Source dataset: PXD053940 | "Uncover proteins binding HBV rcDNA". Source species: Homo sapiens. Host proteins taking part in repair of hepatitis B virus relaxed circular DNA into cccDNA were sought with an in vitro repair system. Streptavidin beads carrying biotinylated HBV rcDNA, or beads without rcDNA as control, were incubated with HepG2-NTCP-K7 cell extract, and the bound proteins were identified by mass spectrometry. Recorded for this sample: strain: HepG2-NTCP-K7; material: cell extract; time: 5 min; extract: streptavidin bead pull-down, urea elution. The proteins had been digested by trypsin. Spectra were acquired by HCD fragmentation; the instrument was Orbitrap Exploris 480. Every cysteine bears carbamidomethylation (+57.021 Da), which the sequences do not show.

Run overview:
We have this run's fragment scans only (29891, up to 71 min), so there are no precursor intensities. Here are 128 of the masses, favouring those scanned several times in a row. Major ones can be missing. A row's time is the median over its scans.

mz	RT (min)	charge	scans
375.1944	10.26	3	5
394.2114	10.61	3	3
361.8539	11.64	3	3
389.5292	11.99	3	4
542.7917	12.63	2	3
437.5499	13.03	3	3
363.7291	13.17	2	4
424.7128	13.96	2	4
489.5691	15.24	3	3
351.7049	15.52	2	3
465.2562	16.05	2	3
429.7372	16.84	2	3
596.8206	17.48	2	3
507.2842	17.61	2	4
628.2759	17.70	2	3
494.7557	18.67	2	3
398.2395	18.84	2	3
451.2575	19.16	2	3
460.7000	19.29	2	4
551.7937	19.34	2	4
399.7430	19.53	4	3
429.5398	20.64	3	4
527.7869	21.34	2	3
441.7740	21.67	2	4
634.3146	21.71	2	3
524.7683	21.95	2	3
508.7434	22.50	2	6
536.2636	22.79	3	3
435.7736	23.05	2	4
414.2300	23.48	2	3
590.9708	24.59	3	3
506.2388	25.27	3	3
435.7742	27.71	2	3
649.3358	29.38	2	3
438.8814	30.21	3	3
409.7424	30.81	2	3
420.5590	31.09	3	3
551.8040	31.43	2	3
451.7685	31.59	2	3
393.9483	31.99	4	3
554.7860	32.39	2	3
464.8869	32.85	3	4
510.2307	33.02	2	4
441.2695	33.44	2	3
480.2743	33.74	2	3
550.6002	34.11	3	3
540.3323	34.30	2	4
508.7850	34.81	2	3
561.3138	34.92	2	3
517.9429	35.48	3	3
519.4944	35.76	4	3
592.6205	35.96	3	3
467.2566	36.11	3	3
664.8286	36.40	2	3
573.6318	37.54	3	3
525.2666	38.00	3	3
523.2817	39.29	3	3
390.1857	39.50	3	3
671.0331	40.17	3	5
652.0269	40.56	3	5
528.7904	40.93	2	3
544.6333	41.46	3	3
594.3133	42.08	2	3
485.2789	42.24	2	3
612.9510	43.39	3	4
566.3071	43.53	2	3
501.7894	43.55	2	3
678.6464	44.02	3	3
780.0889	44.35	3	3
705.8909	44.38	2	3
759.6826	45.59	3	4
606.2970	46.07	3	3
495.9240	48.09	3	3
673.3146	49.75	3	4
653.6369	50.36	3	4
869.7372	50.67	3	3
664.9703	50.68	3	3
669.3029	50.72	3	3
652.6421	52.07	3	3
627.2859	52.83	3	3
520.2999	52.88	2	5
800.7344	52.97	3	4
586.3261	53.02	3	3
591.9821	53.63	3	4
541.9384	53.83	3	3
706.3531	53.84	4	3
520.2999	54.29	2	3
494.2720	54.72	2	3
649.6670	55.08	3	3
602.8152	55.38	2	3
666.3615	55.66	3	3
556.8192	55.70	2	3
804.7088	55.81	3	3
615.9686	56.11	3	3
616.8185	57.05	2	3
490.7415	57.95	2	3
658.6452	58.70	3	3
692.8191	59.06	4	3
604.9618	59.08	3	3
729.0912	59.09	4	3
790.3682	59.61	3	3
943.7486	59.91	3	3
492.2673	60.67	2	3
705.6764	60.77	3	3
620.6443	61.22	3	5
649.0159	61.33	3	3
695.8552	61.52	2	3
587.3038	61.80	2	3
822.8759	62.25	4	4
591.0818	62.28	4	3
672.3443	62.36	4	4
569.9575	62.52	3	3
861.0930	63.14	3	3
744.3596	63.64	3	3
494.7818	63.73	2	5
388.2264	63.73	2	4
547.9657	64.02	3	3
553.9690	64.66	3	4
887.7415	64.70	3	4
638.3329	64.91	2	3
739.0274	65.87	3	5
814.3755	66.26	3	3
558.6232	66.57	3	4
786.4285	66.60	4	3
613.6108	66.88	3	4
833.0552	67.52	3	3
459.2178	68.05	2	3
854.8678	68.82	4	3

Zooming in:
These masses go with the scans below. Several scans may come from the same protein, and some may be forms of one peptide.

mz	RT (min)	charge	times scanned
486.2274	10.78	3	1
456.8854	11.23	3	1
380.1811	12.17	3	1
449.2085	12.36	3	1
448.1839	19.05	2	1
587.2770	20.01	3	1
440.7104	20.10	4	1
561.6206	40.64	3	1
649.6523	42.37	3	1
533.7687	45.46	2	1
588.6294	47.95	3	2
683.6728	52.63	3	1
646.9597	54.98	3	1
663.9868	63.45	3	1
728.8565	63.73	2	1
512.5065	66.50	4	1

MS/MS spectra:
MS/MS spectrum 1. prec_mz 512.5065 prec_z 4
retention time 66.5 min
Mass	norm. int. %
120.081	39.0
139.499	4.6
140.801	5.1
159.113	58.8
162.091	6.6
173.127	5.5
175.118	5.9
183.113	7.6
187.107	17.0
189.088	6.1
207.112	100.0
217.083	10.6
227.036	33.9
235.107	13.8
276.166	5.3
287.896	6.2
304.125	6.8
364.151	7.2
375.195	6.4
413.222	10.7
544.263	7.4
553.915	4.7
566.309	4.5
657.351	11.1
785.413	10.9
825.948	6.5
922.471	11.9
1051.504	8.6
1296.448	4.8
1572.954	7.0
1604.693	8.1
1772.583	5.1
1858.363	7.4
Shortlist:
#1 SFSVISEFVEHQIMHTR (confident, 99%)
Protein: Paternally-expressed gene 3 protein (PEG3, Q9GZU2)
Peak annotations: {"175.118": "y1", "276.166": "y2", "413.222": "y3", "207.112": "y3++", "544.263": "y4", "657.351": "y5", "785.413": "y6", "922.471": "y7", "1051.504": "y8", "235.107": "b2", "304.125": "b3-H2O", "159.113": "internal SV-CO", "187.107": "internal SV", "189.088": "internal SE-CO", "217.083": "internal SE", "364.151": "internal SEF", "120.081": "imm F"}

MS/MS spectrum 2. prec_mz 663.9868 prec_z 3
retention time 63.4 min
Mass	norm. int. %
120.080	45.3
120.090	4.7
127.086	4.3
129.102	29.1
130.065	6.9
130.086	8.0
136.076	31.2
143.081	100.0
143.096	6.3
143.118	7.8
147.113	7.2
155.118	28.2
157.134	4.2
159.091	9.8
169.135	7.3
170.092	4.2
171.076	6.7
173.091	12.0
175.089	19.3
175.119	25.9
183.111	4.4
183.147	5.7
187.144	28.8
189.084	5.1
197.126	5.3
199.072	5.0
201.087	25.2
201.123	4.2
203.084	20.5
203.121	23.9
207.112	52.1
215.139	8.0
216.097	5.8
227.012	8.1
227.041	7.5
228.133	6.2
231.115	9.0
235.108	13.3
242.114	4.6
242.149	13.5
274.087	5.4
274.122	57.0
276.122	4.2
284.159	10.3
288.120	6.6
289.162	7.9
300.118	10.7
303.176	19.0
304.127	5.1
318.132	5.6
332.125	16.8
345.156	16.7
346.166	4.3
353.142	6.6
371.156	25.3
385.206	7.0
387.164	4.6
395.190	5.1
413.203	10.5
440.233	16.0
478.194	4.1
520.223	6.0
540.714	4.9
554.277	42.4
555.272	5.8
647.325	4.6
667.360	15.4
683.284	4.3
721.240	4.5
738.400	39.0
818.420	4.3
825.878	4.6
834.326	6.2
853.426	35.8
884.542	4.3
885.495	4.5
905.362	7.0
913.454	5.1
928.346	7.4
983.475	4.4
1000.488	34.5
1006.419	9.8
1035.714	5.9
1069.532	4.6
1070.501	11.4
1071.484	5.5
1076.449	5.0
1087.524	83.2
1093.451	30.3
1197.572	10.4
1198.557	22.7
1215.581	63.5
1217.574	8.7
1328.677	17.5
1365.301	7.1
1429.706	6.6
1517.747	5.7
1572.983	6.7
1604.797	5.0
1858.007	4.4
Shortlist:
#1 [+43.0058]-VMAESTIQSFDAINHQR (probable, 90%)
Protein: Paternally-expressed gene 3 protein (PEG3, Q9GZU2)
Peak annotations: {"175.119": "y1", "303.176": "y2", "440.233": "y3", "554.277": "y4", "667.360": "y5", "738.400": "y6", "853.426": "y7", "1000.488": "y8", "1087.524": "y9", "1215.581": "y10", "1328.677": "y11", "1429.706": "y12", "143.081": "b1", "274.122": "b2", "345.156": "b3", "983.475": "y8-NH3", "1070.501": "y9-NH3", "1197.572": "y10-H2O", "1198.557": "y10-NH3", "171.076": "internal ST-H2O", "173.091": "internal AE-CO", "175.089": "internal MA-CO", "187.144": "internal TI-CO", "189.084": "internal ST", "197.126": "internal TI-H2O", "201.087": "internal AE", "203.084": "internal MA", "207.112": "internal SF-CO", "215.139": "internal TI", "216.097": "internal QS", "228.133": "internal IN", "235.108": "internal SF", "242.149": "internal IQ", "288.120": "internal AES", "332.125": "internal MAE", "478.194": "internal QSFD", "120.080": "imm F"}

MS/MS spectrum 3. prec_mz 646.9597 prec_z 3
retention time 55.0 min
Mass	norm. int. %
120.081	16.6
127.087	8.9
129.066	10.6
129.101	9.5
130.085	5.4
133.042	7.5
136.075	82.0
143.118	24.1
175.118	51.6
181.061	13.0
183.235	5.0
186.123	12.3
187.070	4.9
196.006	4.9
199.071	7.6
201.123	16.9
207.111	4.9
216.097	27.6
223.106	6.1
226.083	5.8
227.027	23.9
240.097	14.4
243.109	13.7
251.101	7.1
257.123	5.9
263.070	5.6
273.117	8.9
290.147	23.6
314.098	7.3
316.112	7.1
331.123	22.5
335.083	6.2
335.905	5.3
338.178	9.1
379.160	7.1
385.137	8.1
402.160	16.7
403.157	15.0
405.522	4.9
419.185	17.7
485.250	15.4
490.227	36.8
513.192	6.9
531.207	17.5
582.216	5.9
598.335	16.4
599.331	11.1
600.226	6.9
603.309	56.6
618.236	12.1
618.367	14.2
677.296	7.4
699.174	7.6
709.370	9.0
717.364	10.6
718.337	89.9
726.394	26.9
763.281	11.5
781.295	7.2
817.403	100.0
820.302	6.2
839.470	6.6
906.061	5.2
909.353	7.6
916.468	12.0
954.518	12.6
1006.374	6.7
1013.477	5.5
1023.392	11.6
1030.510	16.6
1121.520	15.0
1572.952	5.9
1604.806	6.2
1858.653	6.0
Shortlist:
#1 SQDAESYQNVVDLAEDR (confident, 99%)
Protein: Paternally-expressed gene 3 protein (PEG3, Q9GZU2) (or a close relative)
Peak annotations: {"175.118": "y1", "290.147": "y2", "419.185": "y3", "490.227": "y4", "603.309": "y5", "718.337": "y6", "817.403": "y7", "916.468": "y8", "1030.510": "y9", "216.097": "b2", "331.123": "b3", "402.160": "b4", "531.207": "b5", "618.236": "b6", "781.295": "b7", "909.353": "b8", "1023.392": "b9", "273.117": "y2-NH3", "1013.477": "y9-NH3", "199.071": "b2-NH3", "314.098": "b3-NH3", "385.137": "b4-NH3", "513.192": "b5-H2O", "600.226": "b6-H2O", "763.281": "b7-H2O", "1006.374": "b9-NH3", "187.070": "internal DA", "223.106": "internal SY-CO", "243.109": "internal QN", "251.101": "internal SY", "316.112": "internal DAE", "379.160": "internal SYQ", "136.075": "imm Y"}

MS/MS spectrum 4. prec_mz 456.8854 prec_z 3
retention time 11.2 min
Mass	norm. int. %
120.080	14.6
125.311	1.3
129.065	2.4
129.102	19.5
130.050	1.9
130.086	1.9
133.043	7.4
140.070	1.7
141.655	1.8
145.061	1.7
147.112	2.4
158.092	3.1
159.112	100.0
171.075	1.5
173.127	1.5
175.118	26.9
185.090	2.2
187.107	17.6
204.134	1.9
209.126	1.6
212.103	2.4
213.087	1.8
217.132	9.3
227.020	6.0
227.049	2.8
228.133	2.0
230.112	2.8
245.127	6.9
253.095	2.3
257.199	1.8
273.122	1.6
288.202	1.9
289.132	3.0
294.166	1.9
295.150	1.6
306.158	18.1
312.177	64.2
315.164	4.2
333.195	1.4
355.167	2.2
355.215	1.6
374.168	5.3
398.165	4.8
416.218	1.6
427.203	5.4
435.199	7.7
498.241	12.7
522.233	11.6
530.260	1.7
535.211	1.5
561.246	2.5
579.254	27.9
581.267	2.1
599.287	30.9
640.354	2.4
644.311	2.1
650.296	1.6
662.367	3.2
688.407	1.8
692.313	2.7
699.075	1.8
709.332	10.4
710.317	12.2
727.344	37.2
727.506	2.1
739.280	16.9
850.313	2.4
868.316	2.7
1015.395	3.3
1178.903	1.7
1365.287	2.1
Shortlist:
#1 KKPFECGSEMR (confident, 99%)
Protein: Paternally-expressed gene 3 protein (PEG3, Q9GZU2)
Peak annotations: {"175.118": "y1", "306.158": "y2", "435.199": "y3", "522.233": "y4", "579.254": "y5", "739.280": "y6", "1015.395": "y8", "257.199": "b2", "129.102": "b2++", "158.092": "y1-NH3", "289.132": "y2-NH3", "561.246": "y5-H2O", "850.313": "y7-H2O", "374.168": "internal PFE", "120.080": "imm F", "133.043": "imm C(cam)"}

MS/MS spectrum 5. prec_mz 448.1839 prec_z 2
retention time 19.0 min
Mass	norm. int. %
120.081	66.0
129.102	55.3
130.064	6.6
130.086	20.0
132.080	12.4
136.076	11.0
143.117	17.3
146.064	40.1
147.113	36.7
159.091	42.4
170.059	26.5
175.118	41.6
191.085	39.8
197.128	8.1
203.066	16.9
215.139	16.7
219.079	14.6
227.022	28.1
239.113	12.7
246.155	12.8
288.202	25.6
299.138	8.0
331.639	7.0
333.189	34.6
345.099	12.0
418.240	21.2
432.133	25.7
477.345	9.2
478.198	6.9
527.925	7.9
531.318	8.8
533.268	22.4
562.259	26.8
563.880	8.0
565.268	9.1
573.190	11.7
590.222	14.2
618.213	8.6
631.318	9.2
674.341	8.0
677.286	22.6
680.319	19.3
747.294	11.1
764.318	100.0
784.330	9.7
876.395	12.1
Shortlist:
#1 MSDDNWK (confident, 99%)
Protein: Paternally-expressed gene 3 protein (PEG3, Q9GZU2)
Peak annotations: {"147.113": "y1", "333.189": "y2", "562.259": "y4", "677.286": "y5", "764.318": "y6", "219.079": "b2", "129.102": "y1-H2O", "130.086": "y1-NH3", "747.294": "y6-NH3", "191.085": "a2", "432.133": "internal SDDN", "159.091": "imm W"}

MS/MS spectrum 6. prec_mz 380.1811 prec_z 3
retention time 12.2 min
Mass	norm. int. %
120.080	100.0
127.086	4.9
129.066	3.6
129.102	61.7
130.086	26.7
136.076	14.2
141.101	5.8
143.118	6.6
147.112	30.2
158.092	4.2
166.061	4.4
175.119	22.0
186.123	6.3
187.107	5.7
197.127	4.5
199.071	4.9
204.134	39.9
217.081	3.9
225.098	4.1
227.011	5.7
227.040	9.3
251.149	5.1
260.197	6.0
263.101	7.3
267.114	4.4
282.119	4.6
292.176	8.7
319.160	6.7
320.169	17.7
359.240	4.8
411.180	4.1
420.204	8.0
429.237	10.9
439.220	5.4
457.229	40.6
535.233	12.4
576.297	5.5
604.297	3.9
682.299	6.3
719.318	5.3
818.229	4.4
Shortlist:
#1 RYHFDTDGK (confident, 99%)
Protein: Paternally-expressed gene 3 protein (PEG3, Q9GZU2)
Peak annotations: {"147.112": "y1", "204.134": "y2", "319.160": "y3", "420.204": "y4", "535.233": "y5", "682.299": "y6", "320.169": "b2", "457.229": "b3", "604.297": "b4", "719.318": "b5", "129.102": "y1-H2O", "130.086": "y1-NH3", "186.123": "y2-H2O", "187.107": "y2-NH3", "439.220": "b3-H2O", "292.176": "a2", "429.237": "a3", "199.071": "internal DT-H2O", "217.081": "internal DT", "263.101": "internal FD", "120.080": "imm F", "136.076": "imm Y"}

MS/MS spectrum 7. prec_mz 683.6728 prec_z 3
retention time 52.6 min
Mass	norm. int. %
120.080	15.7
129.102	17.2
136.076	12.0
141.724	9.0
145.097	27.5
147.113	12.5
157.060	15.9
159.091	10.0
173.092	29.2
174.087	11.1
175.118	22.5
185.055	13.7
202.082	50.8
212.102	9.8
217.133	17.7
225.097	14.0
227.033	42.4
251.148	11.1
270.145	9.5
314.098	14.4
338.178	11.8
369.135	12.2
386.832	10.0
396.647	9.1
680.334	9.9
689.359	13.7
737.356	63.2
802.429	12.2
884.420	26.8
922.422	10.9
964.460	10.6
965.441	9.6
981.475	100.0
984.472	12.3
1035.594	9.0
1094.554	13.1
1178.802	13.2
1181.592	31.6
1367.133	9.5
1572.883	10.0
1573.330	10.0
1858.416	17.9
Shortlist:
#1 SNETSVIHSLPFGEQTFR (probable, 90%)
Protein: Paternally-expressed gene 3 protein (PEG3, Q9GZU2)
Peak annotations: {"175.118": "y1", "680.334": "y5", "737.356": "y6", "884.420": "y7", "981.475": "y8", "1094.554": "y9", "1181.592": "y10", "202.082": "b2", "185.055": "b2-NH3", "314.098": "b3-NH3", "174.087": "a2", "225.097": "internal HS", "251.148": "internal IH", "338.178": "internal IHS", "120.080": "imm F"}

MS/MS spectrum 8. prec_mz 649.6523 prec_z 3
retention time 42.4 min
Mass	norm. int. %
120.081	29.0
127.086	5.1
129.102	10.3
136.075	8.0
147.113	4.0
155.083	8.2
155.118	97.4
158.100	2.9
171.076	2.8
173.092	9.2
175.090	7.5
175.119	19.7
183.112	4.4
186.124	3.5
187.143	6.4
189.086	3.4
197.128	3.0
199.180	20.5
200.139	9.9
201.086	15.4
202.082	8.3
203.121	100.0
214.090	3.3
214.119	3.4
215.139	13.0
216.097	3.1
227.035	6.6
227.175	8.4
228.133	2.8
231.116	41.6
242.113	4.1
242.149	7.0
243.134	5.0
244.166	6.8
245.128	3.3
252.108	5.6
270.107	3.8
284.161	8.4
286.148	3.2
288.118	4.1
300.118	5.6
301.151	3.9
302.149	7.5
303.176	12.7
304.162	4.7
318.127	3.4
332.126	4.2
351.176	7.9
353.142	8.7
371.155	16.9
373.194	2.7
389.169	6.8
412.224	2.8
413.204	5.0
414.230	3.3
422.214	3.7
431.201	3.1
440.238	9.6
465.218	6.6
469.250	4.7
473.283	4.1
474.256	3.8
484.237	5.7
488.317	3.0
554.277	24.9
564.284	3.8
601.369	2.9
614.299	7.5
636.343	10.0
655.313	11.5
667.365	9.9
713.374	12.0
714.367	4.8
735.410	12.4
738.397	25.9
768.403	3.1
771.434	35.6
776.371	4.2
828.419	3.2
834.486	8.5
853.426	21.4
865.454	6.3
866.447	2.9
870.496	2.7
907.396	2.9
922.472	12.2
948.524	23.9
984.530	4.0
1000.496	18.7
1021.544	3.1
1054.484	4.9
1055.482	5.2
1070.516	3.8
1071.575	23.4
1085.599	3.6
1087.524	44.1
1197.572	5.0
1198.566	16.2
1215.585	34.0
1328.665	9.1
Compared with scan 2, this peptide measures about 43.00 Da lighter. The peaks in common include scan 2's y4, y5, y6, y7, y8, y9, y10 and y11. Shifted by that mass: that scan's b2 to 231.116, b3 to 302.149.
Shortlist:
#1 VMAESTIQSFDAINHQR (confident, 99%)
Protein: Paternally-expressed gene 3 protein (PEG3, Q9GZU2)
Peak annotations: {"175.119": "y1", "303.176": "y2", "440.238": "y3", "554.277": "y4", "667.365": "y5", "738.397": "y6", "853.426": "y7", "1000.496": "y8", "1087.524": "y9", "1215.585": "y10", "1328.665": "y11", "231.116": "b2", "302.149": "b3", "431.201": "b4", "286.148": "y2-NH3", "1197.572": "y10-H2O", "1198.566": "y10-NH3", "203.121": "a2", "171.076": "internal ST-H2O", "173.092": "internal AE-CO", "187.143": "internal TI-CO", "189.086": "internal ST", "197.128": "internal TI-H2O", "200.139": "internal IN-CO", "201.086": "internal AE", "215.139": "internal TI", "216.097": "internal QS", "228.133": "internal IN", "242.149": "internal IQ", "252.108": "internal NH", "270.107": "internal AES-H2O", "288.118": "internal AES", "300.118": "internal EST-H2O", "318.127": "internal EST", "332.126": "internal MAE", "389.169": "internal AEST", "120.081": "imm F"}
Likely co-fragmented peptide: YKGQHVPGSPFQFTVGPLGEGGAHK, 4+, precursor 649.58. Ions: y1 147.113, y5 469.250, y7 655.313, b6 713.374, y8 768.403, y9 865.454, y10 922.472, y11 1021.544

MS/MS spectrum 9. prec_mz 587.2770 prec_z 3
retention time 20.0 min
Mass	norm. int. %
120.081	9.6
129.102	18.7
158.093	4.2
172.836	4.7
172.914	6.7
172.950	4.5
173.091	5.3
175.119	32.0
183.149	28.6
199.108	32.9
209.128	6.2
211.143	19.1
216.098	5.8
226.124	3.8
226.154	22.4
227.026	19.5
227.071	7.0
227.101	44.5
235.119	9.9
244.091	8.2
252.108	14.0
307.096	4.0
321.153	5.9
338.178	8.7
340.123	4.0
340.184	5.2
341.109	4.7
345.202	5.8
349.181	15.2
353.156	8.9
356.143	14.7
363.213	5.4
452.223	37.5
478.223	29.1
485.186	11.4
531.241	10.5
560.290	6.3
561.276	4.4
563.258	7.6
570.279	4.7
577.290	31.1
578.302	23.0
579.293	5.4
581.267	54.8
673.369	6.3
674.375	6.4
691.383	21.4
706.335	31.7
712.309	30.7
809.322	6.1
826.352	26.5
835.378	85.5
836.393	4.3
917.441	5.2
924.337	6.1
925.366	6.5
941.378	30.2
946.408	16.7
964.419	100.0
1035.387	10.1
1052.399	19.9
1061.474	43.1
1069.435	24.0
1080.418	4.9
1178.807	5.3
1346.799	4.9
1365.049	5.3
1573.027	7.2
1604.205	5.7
Shortlist:
#1 KPHNTIQDNMENYR (confident, 99%)
Protein: Paternally-expressed gene 3 protein (PEG3, Q9GZU2) (or a close relative)
Peak annotations: {"175.119": "y1", "338.178": "y2", "452.223": "y3", "581.267": "y4", "712.309": "y5", "826.352": "y6", "941.378": "y7", "1069.435": "y8", "226.154": "b2", "363.213": "b3", "578.302": "b5", "691.383": "b6", "158.093": "y1-NH3", "321.153": "y2-NH3", "563.258": "y4-H2O", "809.322": "y6-NH3", "924.337": "y7-NH3", "1052.399": "y8-NH3", "209.128": "b2-NH3", "345.202": "b3-H2O", "560.290": "b5-H2O", "561.276": "b5-NH3", "673.369": "b6-H2O", "917.441": "b8-NH3", "353.156": "internal HNT"}
Likely co-fragmented peptide: LPEEEVESSR, 2+, precursor 587.78. Ions: b2 211.143, b3 340.184, y3 349.181, y4 478.223, y5 577.290, y6 706.335, y7 835.378, y8 964.419, y9 1061.474

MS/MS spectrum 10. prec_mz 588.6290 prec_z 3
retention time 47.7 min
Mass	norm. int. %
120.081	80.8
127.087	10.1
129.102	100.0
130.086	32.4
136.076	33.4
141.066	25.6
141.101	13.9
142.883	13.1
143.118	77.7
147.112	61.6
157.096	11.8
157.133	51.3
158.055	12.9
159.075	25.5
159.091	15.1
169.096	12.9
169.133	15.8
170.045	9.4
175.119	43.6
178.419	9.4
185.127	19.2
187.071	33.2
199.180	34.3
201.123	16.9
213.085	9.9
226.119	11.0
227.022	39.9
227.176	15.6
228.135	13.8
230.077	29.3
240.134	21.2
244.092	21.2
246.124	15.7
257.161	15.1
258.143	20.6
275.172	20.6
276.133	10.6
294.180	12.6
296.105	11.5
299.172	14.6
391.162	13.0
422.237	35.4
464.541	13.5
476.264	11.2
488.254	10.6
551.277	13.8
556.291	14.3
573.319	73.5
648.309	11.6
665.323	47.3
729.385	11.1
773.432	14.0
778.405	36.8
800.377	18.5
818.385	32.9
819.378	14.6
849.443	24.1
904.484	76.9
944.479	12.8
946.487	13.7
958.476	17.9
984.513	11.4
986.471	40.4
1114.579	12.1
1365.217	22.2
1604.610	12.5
Shortlist:
#1 [+43.0058]-GETFRPSPALNEFQK (possible, 60%)
Protein: Paternally-expressed gene 3 protein (PEG3, Q9GZU2), if the peptide is right
Peak annotations: {"147.112": "y1", "275.172": "y2", "422.237": "y3", "551.277": "y4", "665.323": "y5", "778.405": "y6", "849.443": "y7", "946.487": "y8", "230.077": "b2", "818.385": "b7", "986.471": "b9", "129.102": "y1-H2O", "130.086": "y1-NH3", "257.161": "y2-H2O", "258.143": "y2-NH3", "648.309": "y5-NH3", "800.377": "b7-H2O", "958.476": "a9", "299.172": "internal ALN", "391.162": "internal NEF", "120.081": "imm F"}

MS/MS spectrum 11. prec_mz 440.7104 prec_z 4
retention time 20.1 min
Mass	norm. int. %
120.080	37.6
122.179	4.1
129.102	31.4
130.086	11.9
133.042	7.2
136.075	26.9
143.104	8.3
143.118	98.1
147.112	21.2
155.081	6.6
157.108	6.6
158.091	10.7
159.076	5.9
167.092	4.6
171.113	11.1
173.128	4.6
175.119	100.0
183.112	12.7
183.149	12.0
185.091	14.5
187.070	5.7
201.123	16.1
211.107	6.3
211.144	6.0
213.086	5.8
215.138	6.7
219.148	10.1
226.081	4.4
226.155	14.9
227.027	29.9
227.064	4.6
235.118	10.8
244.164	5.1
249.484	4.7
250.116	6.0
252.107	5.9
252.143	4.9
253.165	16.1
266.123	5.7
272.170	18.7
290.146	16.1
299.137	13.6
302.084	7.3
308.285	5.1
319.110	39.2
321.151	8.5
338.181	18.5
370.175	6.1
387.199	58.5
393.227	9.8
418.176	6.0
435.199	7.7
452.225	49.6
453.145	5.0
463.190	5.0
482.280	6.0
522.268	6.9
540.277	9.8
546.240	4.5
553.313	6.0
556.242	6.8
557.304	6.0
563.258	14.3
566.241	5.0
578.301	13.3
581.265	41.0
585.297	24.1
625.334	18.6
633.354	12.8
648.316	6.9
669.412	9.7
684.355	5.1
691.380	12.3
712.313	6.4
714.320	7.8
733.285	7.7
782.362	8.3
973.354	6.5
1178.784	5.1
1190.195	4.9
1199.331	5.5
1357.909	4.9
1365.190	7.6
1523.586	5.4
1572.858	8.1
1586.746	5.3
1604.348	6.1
The same neutral mass as scan 9, in a different charge state and at about the same time. Shared peaks include that scan's b2, b5, b6, y1, y2, y3, y4 and y5.
Shortlist:
#1 KPHNTIQDNMENYR (confident, 99%)
Protein: Paternally-expressed gene 3 protein (PEG3, Q9GZU2) (or a close relative)
Peak annotations: {"175.119": "y1", "338.181": "y2", "452.225": "y3", "581.265": "y4", "712.313": "y5", "226.155": "b2", "578.301": "b5", "691.380": "b6", "157.108": "y1-H2O", "158.091": "y1-NH3", "321.151": "y2-NH3", "435.199": "y3-NH3", "563.258": "y4-H2O", "136.075": "imm Y"}

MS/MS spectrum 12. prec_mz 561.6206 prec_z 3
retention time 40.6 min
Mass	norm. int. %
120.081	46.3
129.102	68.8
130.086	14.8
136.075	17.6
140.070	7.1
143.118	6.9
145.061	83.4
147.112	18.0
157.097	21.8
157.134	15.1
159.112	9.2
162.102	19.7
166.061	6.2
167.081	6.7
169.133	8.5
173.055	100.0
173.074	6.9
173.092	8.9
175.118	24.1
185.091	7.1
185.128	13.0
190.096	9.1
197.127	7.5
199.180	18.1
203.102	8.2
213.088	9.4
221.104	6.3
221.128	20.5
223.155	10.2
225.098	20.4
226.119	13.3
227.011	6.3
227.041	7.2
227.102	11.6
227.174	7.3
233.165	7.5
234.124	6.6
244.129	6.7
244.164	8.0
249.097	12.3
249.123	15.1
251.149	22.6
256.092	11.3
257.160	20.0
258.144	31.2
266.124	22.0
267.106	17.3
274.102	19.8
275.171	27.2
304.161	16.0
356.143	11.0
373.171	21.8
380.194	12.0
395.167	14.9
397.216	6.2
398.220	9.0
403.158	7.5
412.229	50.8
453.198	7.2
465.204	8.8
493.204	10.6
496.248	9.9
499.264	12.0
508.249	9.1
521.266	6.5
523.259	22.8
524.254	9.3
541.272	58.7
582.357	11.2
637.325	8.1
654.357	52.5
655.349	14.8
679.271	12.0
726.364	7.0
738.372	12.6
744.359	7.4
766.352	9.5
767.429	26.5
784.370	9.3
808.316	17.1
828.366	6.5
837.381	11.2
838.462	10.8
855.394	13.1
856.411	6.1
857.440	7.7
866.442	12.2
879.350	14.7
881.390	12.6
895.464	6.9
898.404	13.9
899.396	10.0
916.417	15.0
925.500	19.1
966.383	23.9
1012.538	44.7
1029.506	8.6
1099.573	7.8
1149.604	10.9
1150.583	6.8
Shortlist:
#1 [+43.0058]-ETFLHSSALIEHQK (probable, 90%)
Protein: Paternally-expressed gene 3 protein (PEG3, Q9GZU2)
Peak annotations: {"147.112": "y1", "275.171": "y2", "412.229": "y3", "541.272": "y4", "654.357": "y5", "767.429": "y6", "838.462": "y7", "925.500": "y8", "1012.538": "y9", "1149.604": "y10", "173.055": "b1", "274.102": "b2", "916.417": "b8", "1029.506": "b9", "129.102": "y1-H2O", "130.086": "y1-NH3", "257.160": "y2-H2O", "258.144": "y2-NH3", "523.259": "y4-H2O", "524.254": "y4-NH3", "637.325": "y5-NH3", "256.092": "b2-H2O", "403.158": "b3-H2O", "898.404": "b8-H2O", "145.061": "a1", "157.134": "internal AL-CO", "185.128": "internal AL", "199.180": "internal LI-CO", "221.128": "internal TF-CO", "223.155": "internal LH-CO", "225.098": "internal HS", "227.174": "internal LI", "249.097": "internal EH-H2O", "249.123": "internal TF", "251.149": "internal LH", "266.124": "internal HQ", "267.106": "internal EH", "380.194": "internal IEH", "395.167": "internal EHQ", "398.220": "internal FLH", "499.264": "internal TFLH", "508.249": "internal IEHQ", "120.081": "imm F"}

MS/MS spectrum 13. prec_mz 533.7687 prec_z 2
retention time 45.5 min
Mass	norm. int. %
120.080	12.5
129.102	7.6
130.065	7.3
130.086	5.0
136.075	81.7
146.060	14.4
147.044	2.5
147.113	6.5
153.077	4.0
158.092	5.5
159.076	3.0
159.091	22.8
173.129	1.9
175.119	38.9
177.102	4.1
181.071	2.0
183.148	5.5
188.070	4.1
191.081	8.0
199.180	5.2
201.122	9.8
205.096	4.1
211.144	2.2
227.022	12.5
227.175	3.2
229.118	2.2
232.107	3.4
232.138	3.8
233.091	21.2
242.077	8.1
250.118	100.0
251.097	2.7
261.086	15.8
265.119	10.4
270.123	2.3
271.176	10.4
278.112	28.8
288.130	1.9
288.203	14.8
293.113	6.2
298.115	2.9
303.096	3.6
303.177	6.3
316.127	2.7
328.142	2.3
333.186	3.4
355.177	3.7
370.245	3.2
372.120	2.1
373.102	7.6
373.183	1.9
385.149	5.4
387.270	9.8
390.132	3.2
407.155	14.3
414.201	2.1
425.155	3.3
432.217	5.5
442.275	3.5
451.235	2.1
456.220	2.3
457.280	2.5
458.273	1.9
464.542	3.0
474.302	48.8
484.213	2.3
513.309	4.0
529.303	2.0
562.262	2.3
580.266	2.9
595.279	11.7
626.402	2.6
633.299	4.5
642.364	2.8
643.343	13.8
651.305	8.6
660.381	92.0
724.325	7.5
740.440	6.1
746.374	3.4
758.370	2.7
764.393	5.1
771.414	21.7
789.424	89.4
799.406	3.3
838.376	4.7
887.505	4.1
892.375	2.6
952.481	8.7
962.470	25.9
Shortlist:
#1 NYEWSVIR (confident, 99%)
Protein: Paternally-expressed gene 3 protein (PEG3, Q9GZU2)
Peak annotations: {"175.119": "y1", "288.203": "y2", "387.270": "y3", "474.302": "y4", "660.381": "y5", "789.424": "y6", "952.481": "y7", "278.112": "b2", "407.155": "b3", "158.092": "y1-NH3", "271.176": "y2-NH3", "370.245": "y3-NH3", "457.280": "y4-NH3", "642.364": "y5-H2O", "771.414": "y6-H2O", "261.086": "b2-NH3", "390.132": "b3-NH3", "250.118": "a2", "265.119": "internal YE-CO", "293.113": "internal YE", "298.115": "internal EW-H2O", "316.127": "internal EW", "355.177": "internal WSV-H2O", "373.183": "internal WSV", "136.075": "imm Y", "159.091": "imm W"}
Likely co-fragmented peptide: EALHEALLEYEAGR, 3+, precursor 534.27. Ions: y2 232.138, y3 303.177, y4 432.217, y5 595.279, b6 651.305, y6 724.325, b7 764.393

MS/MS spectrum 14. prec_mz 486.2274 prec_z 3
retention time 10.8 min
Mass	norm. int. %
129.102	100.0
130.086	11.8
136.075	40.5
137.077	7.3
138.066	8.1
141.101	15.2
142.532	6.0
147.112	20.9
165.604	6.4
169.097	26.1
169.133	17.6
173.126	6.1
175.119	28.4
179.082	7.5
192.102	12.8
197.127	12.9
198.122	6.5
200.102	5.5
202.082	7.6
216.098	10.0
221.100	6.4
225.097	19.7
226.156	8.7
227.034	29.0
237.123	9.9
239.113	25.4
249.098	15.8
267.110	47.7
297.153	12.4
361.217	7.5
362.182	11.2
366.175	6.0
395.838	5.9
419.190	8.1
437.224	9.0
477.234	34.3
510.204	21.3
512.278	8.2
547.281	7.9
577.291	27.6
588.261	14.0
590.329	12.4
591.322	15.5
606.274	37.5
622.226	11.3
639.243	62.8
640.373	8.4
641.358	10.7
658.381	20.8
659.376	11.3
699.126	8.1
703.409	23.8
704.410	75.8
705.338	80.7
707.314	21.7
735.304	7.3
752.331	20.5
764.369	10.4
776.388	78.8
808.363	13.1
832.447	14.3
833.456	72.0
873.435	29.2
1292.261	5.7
Shortlist:
#1 SHNGNELVESNEK (confident, 99%)
Protein: Paternally-expressed gene 3 protein (PEG3, Q9GZU2)
Peak annotations: {"147.112": "y1", "477.234": "y4", "606.274": "y5", "705.338": "y6", "225.097": "b2", "510.204": "b5", "639.243": "b6", "752.331": "b7", "129.102": "y1-H2O", "130.086": "y1-NH3", "588.261": "y5-H2O", "622.226": "b6-NH3", "735.304": "b7-NH3"}
Likely co-fragmented peptide: VPAQSESVR, 2+, precursor 486.76. Ions: y1 175.119, b2 197.127, y3 361.217, y5 577.291, y7 776.388, y8 873.435

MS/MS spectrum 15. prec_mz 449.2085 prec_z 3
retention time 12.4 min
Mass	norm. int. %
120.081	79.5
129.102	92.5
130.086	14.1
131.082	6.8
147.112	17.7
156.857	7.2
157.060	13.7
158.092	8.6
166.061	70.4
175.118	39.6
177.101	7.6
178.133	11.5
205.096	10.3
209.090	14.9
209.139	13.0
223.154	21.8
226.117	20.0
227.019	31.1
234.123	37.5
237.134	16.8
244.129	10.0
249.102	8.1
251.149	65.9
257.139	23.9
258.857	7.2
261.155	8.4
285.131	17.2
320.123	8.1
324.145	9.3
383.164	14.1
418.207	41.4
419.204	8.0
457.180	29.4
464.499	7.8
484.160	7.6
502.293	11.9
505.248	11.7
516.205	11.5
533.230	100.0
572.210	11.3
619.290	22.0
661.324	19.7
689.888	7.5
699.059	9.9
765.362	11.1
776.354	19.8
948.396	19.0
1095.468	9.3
Shortlist:
#1 IHFGDDKDNER (confident, 99%)
Protein: Paternally-expressed gene 3 protein (PEG3, Q9GZU2)
Peak annotations: {"175.118": "y1", "418.207": "y3", "533.230": "y4", "661.324": "y5", "776.354": "y6", "948.396": "y8", "1095.468": "y9", "251.149": "b2", "158.092": "y1-NH3", "516.205": "y4-NH3", "223.154": "a2", "177.101": "internal FG-CO", "205.096": "internal FG", "244.129": "internal DK", "320.123": "internal FGD", "457.180": "internal HFGD", "120.081": "imm F"}

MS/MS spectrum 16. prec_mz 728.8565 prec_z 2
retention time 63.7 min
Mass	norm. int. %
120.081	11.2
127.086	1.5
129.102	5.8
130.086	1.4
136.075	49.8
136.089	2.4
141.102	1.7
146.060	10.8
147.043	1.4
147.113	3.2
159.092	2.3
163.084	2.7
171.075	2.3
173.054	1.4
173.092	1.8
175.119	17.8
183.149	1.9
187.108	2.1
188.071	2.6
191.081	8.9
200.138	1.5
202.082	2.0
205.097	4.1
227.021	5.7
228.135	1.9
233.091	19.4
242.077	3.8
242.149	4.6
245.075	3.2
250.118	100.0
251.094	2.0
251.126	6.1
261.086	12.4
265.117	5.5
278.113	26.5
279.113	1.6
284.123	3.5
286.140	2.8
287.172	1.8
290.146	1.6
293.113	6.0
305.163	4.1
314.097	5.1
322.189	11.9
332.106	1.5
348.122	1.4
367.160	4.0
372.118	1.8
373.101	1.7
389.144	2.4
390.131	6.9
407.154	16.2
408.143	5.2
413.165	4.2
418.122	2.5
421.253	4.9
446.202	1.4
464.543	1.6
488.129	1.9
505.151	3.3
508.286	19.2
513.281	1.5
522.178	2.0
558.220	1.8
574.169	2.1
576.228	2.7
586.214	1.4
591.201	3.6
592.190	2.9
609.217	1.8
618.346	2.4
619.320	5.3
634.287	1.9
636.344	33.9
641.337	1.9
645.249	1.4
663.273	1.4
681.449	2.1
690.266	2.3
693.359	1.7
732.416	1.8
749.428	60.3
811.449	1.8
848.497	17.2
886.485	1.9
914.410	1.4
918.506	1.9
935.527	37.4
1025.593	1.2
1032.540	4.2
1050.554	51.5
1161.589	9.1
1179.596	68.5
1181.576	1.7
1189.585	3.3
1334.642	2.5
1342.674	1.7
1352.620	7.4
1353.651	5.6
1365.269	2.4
Shortlist:
#1 NYEDSVIQSVFR (confident, 99%)
Protein: Paternally-expressed gene 3 protein (PEG3, Q9GZU2)
Peak annotations: {"175.119": "y1", "322.189": "y2", "421.253": "y3", "508.286": "y4", "636.344": "y5", "749.428": "y6", "848.497": "y7", "935.527": "y8", "1050.554": "y9", "1179.596": "y10", "278.113": "b2", "407.154": "b3", "522.178": "b4", "609.217": "b5", "305.163": "y2-NH3", "619.320": "y5-NH3", "918.506": "y8-NH3", "1032.540": "y9-H2O", "1161.589": "y10-H2O", "261.086": "b2-NH3", "389.144": "b3-H2O", "390.131": "b3-NH3", "505.151": "b4-NH3", "591.201": "b5-H2O", "592.190": "b5-NH3", "690.266": "b6-H2O", "250.118": "a2", "187.108": "internal SV", "242.149": "internal IQ", "245.075": "internal ED", "265.117": "internal YE-CO", "293.113": "internal YE", "314.097": "internal EDS-H2O", "332.106": "internal EDS", "120.081": "imm F", "136.075": "imm Y"}

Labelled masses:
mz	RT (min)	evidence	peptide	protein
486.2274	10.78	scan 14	SHNGNELVESNEK	PEG3
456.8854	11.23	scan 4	KKPFECGSEMR	PEG3
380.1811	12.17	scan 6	RYHFDTDGK	PEG3
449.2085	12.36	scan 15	IHFGDDKDNER	PEG3
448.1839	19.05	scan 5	MSDDNWK	PEG3
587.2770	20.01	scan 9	KPHNTIQDNMENYR	PEG3 (or a close relative)
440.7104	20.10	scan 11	KPHNTIQDNMENYR	PEG3 (or a close relative)
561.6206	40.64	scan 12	[+43.0058]-ETFLHSSALIEHQK	PEG3
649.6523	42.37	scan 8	VMAESTIQSFDAINHQR	PEG3
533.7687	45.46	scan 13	NYEWSVIR	PEG3
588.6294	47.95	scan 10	[+43.0058]-GETFRPSPALNEFQK (uncertain)	PEG3, if the peptide is right
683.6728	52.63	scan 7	SNETSVIHSLPFGEQTFR	PEG3
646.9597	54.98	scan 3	SQDAESYQNVVDLAEDR	PEG3 (or a close relative)
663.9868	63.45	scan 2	[+43.0058]-VMAESTIQSFDAINHQR	PEG3
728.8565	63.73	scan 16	NYEDSVIQSVFR	PEG3
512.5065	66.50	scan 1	SFSVISEFVEHQIMHTR	PEG3

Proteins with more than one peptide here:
- Scans 1, 2, 3, 4, 5, 6, 7, 8, 9, 11, 12, 13, 14, 15 and 16: 13 peptides of Paternally-expressed gene 3 protein (PEG3, Q9GZU2). These scans cover residues 222-252, 344-350, 393-401, 413-423, 460-476, 570-594, 801-817, 846-858, 890-901, 946-963 and 1001-1008 of its 1588 residues. 2 of the peptides could also come from a close relative. Scan 10 may belong here too.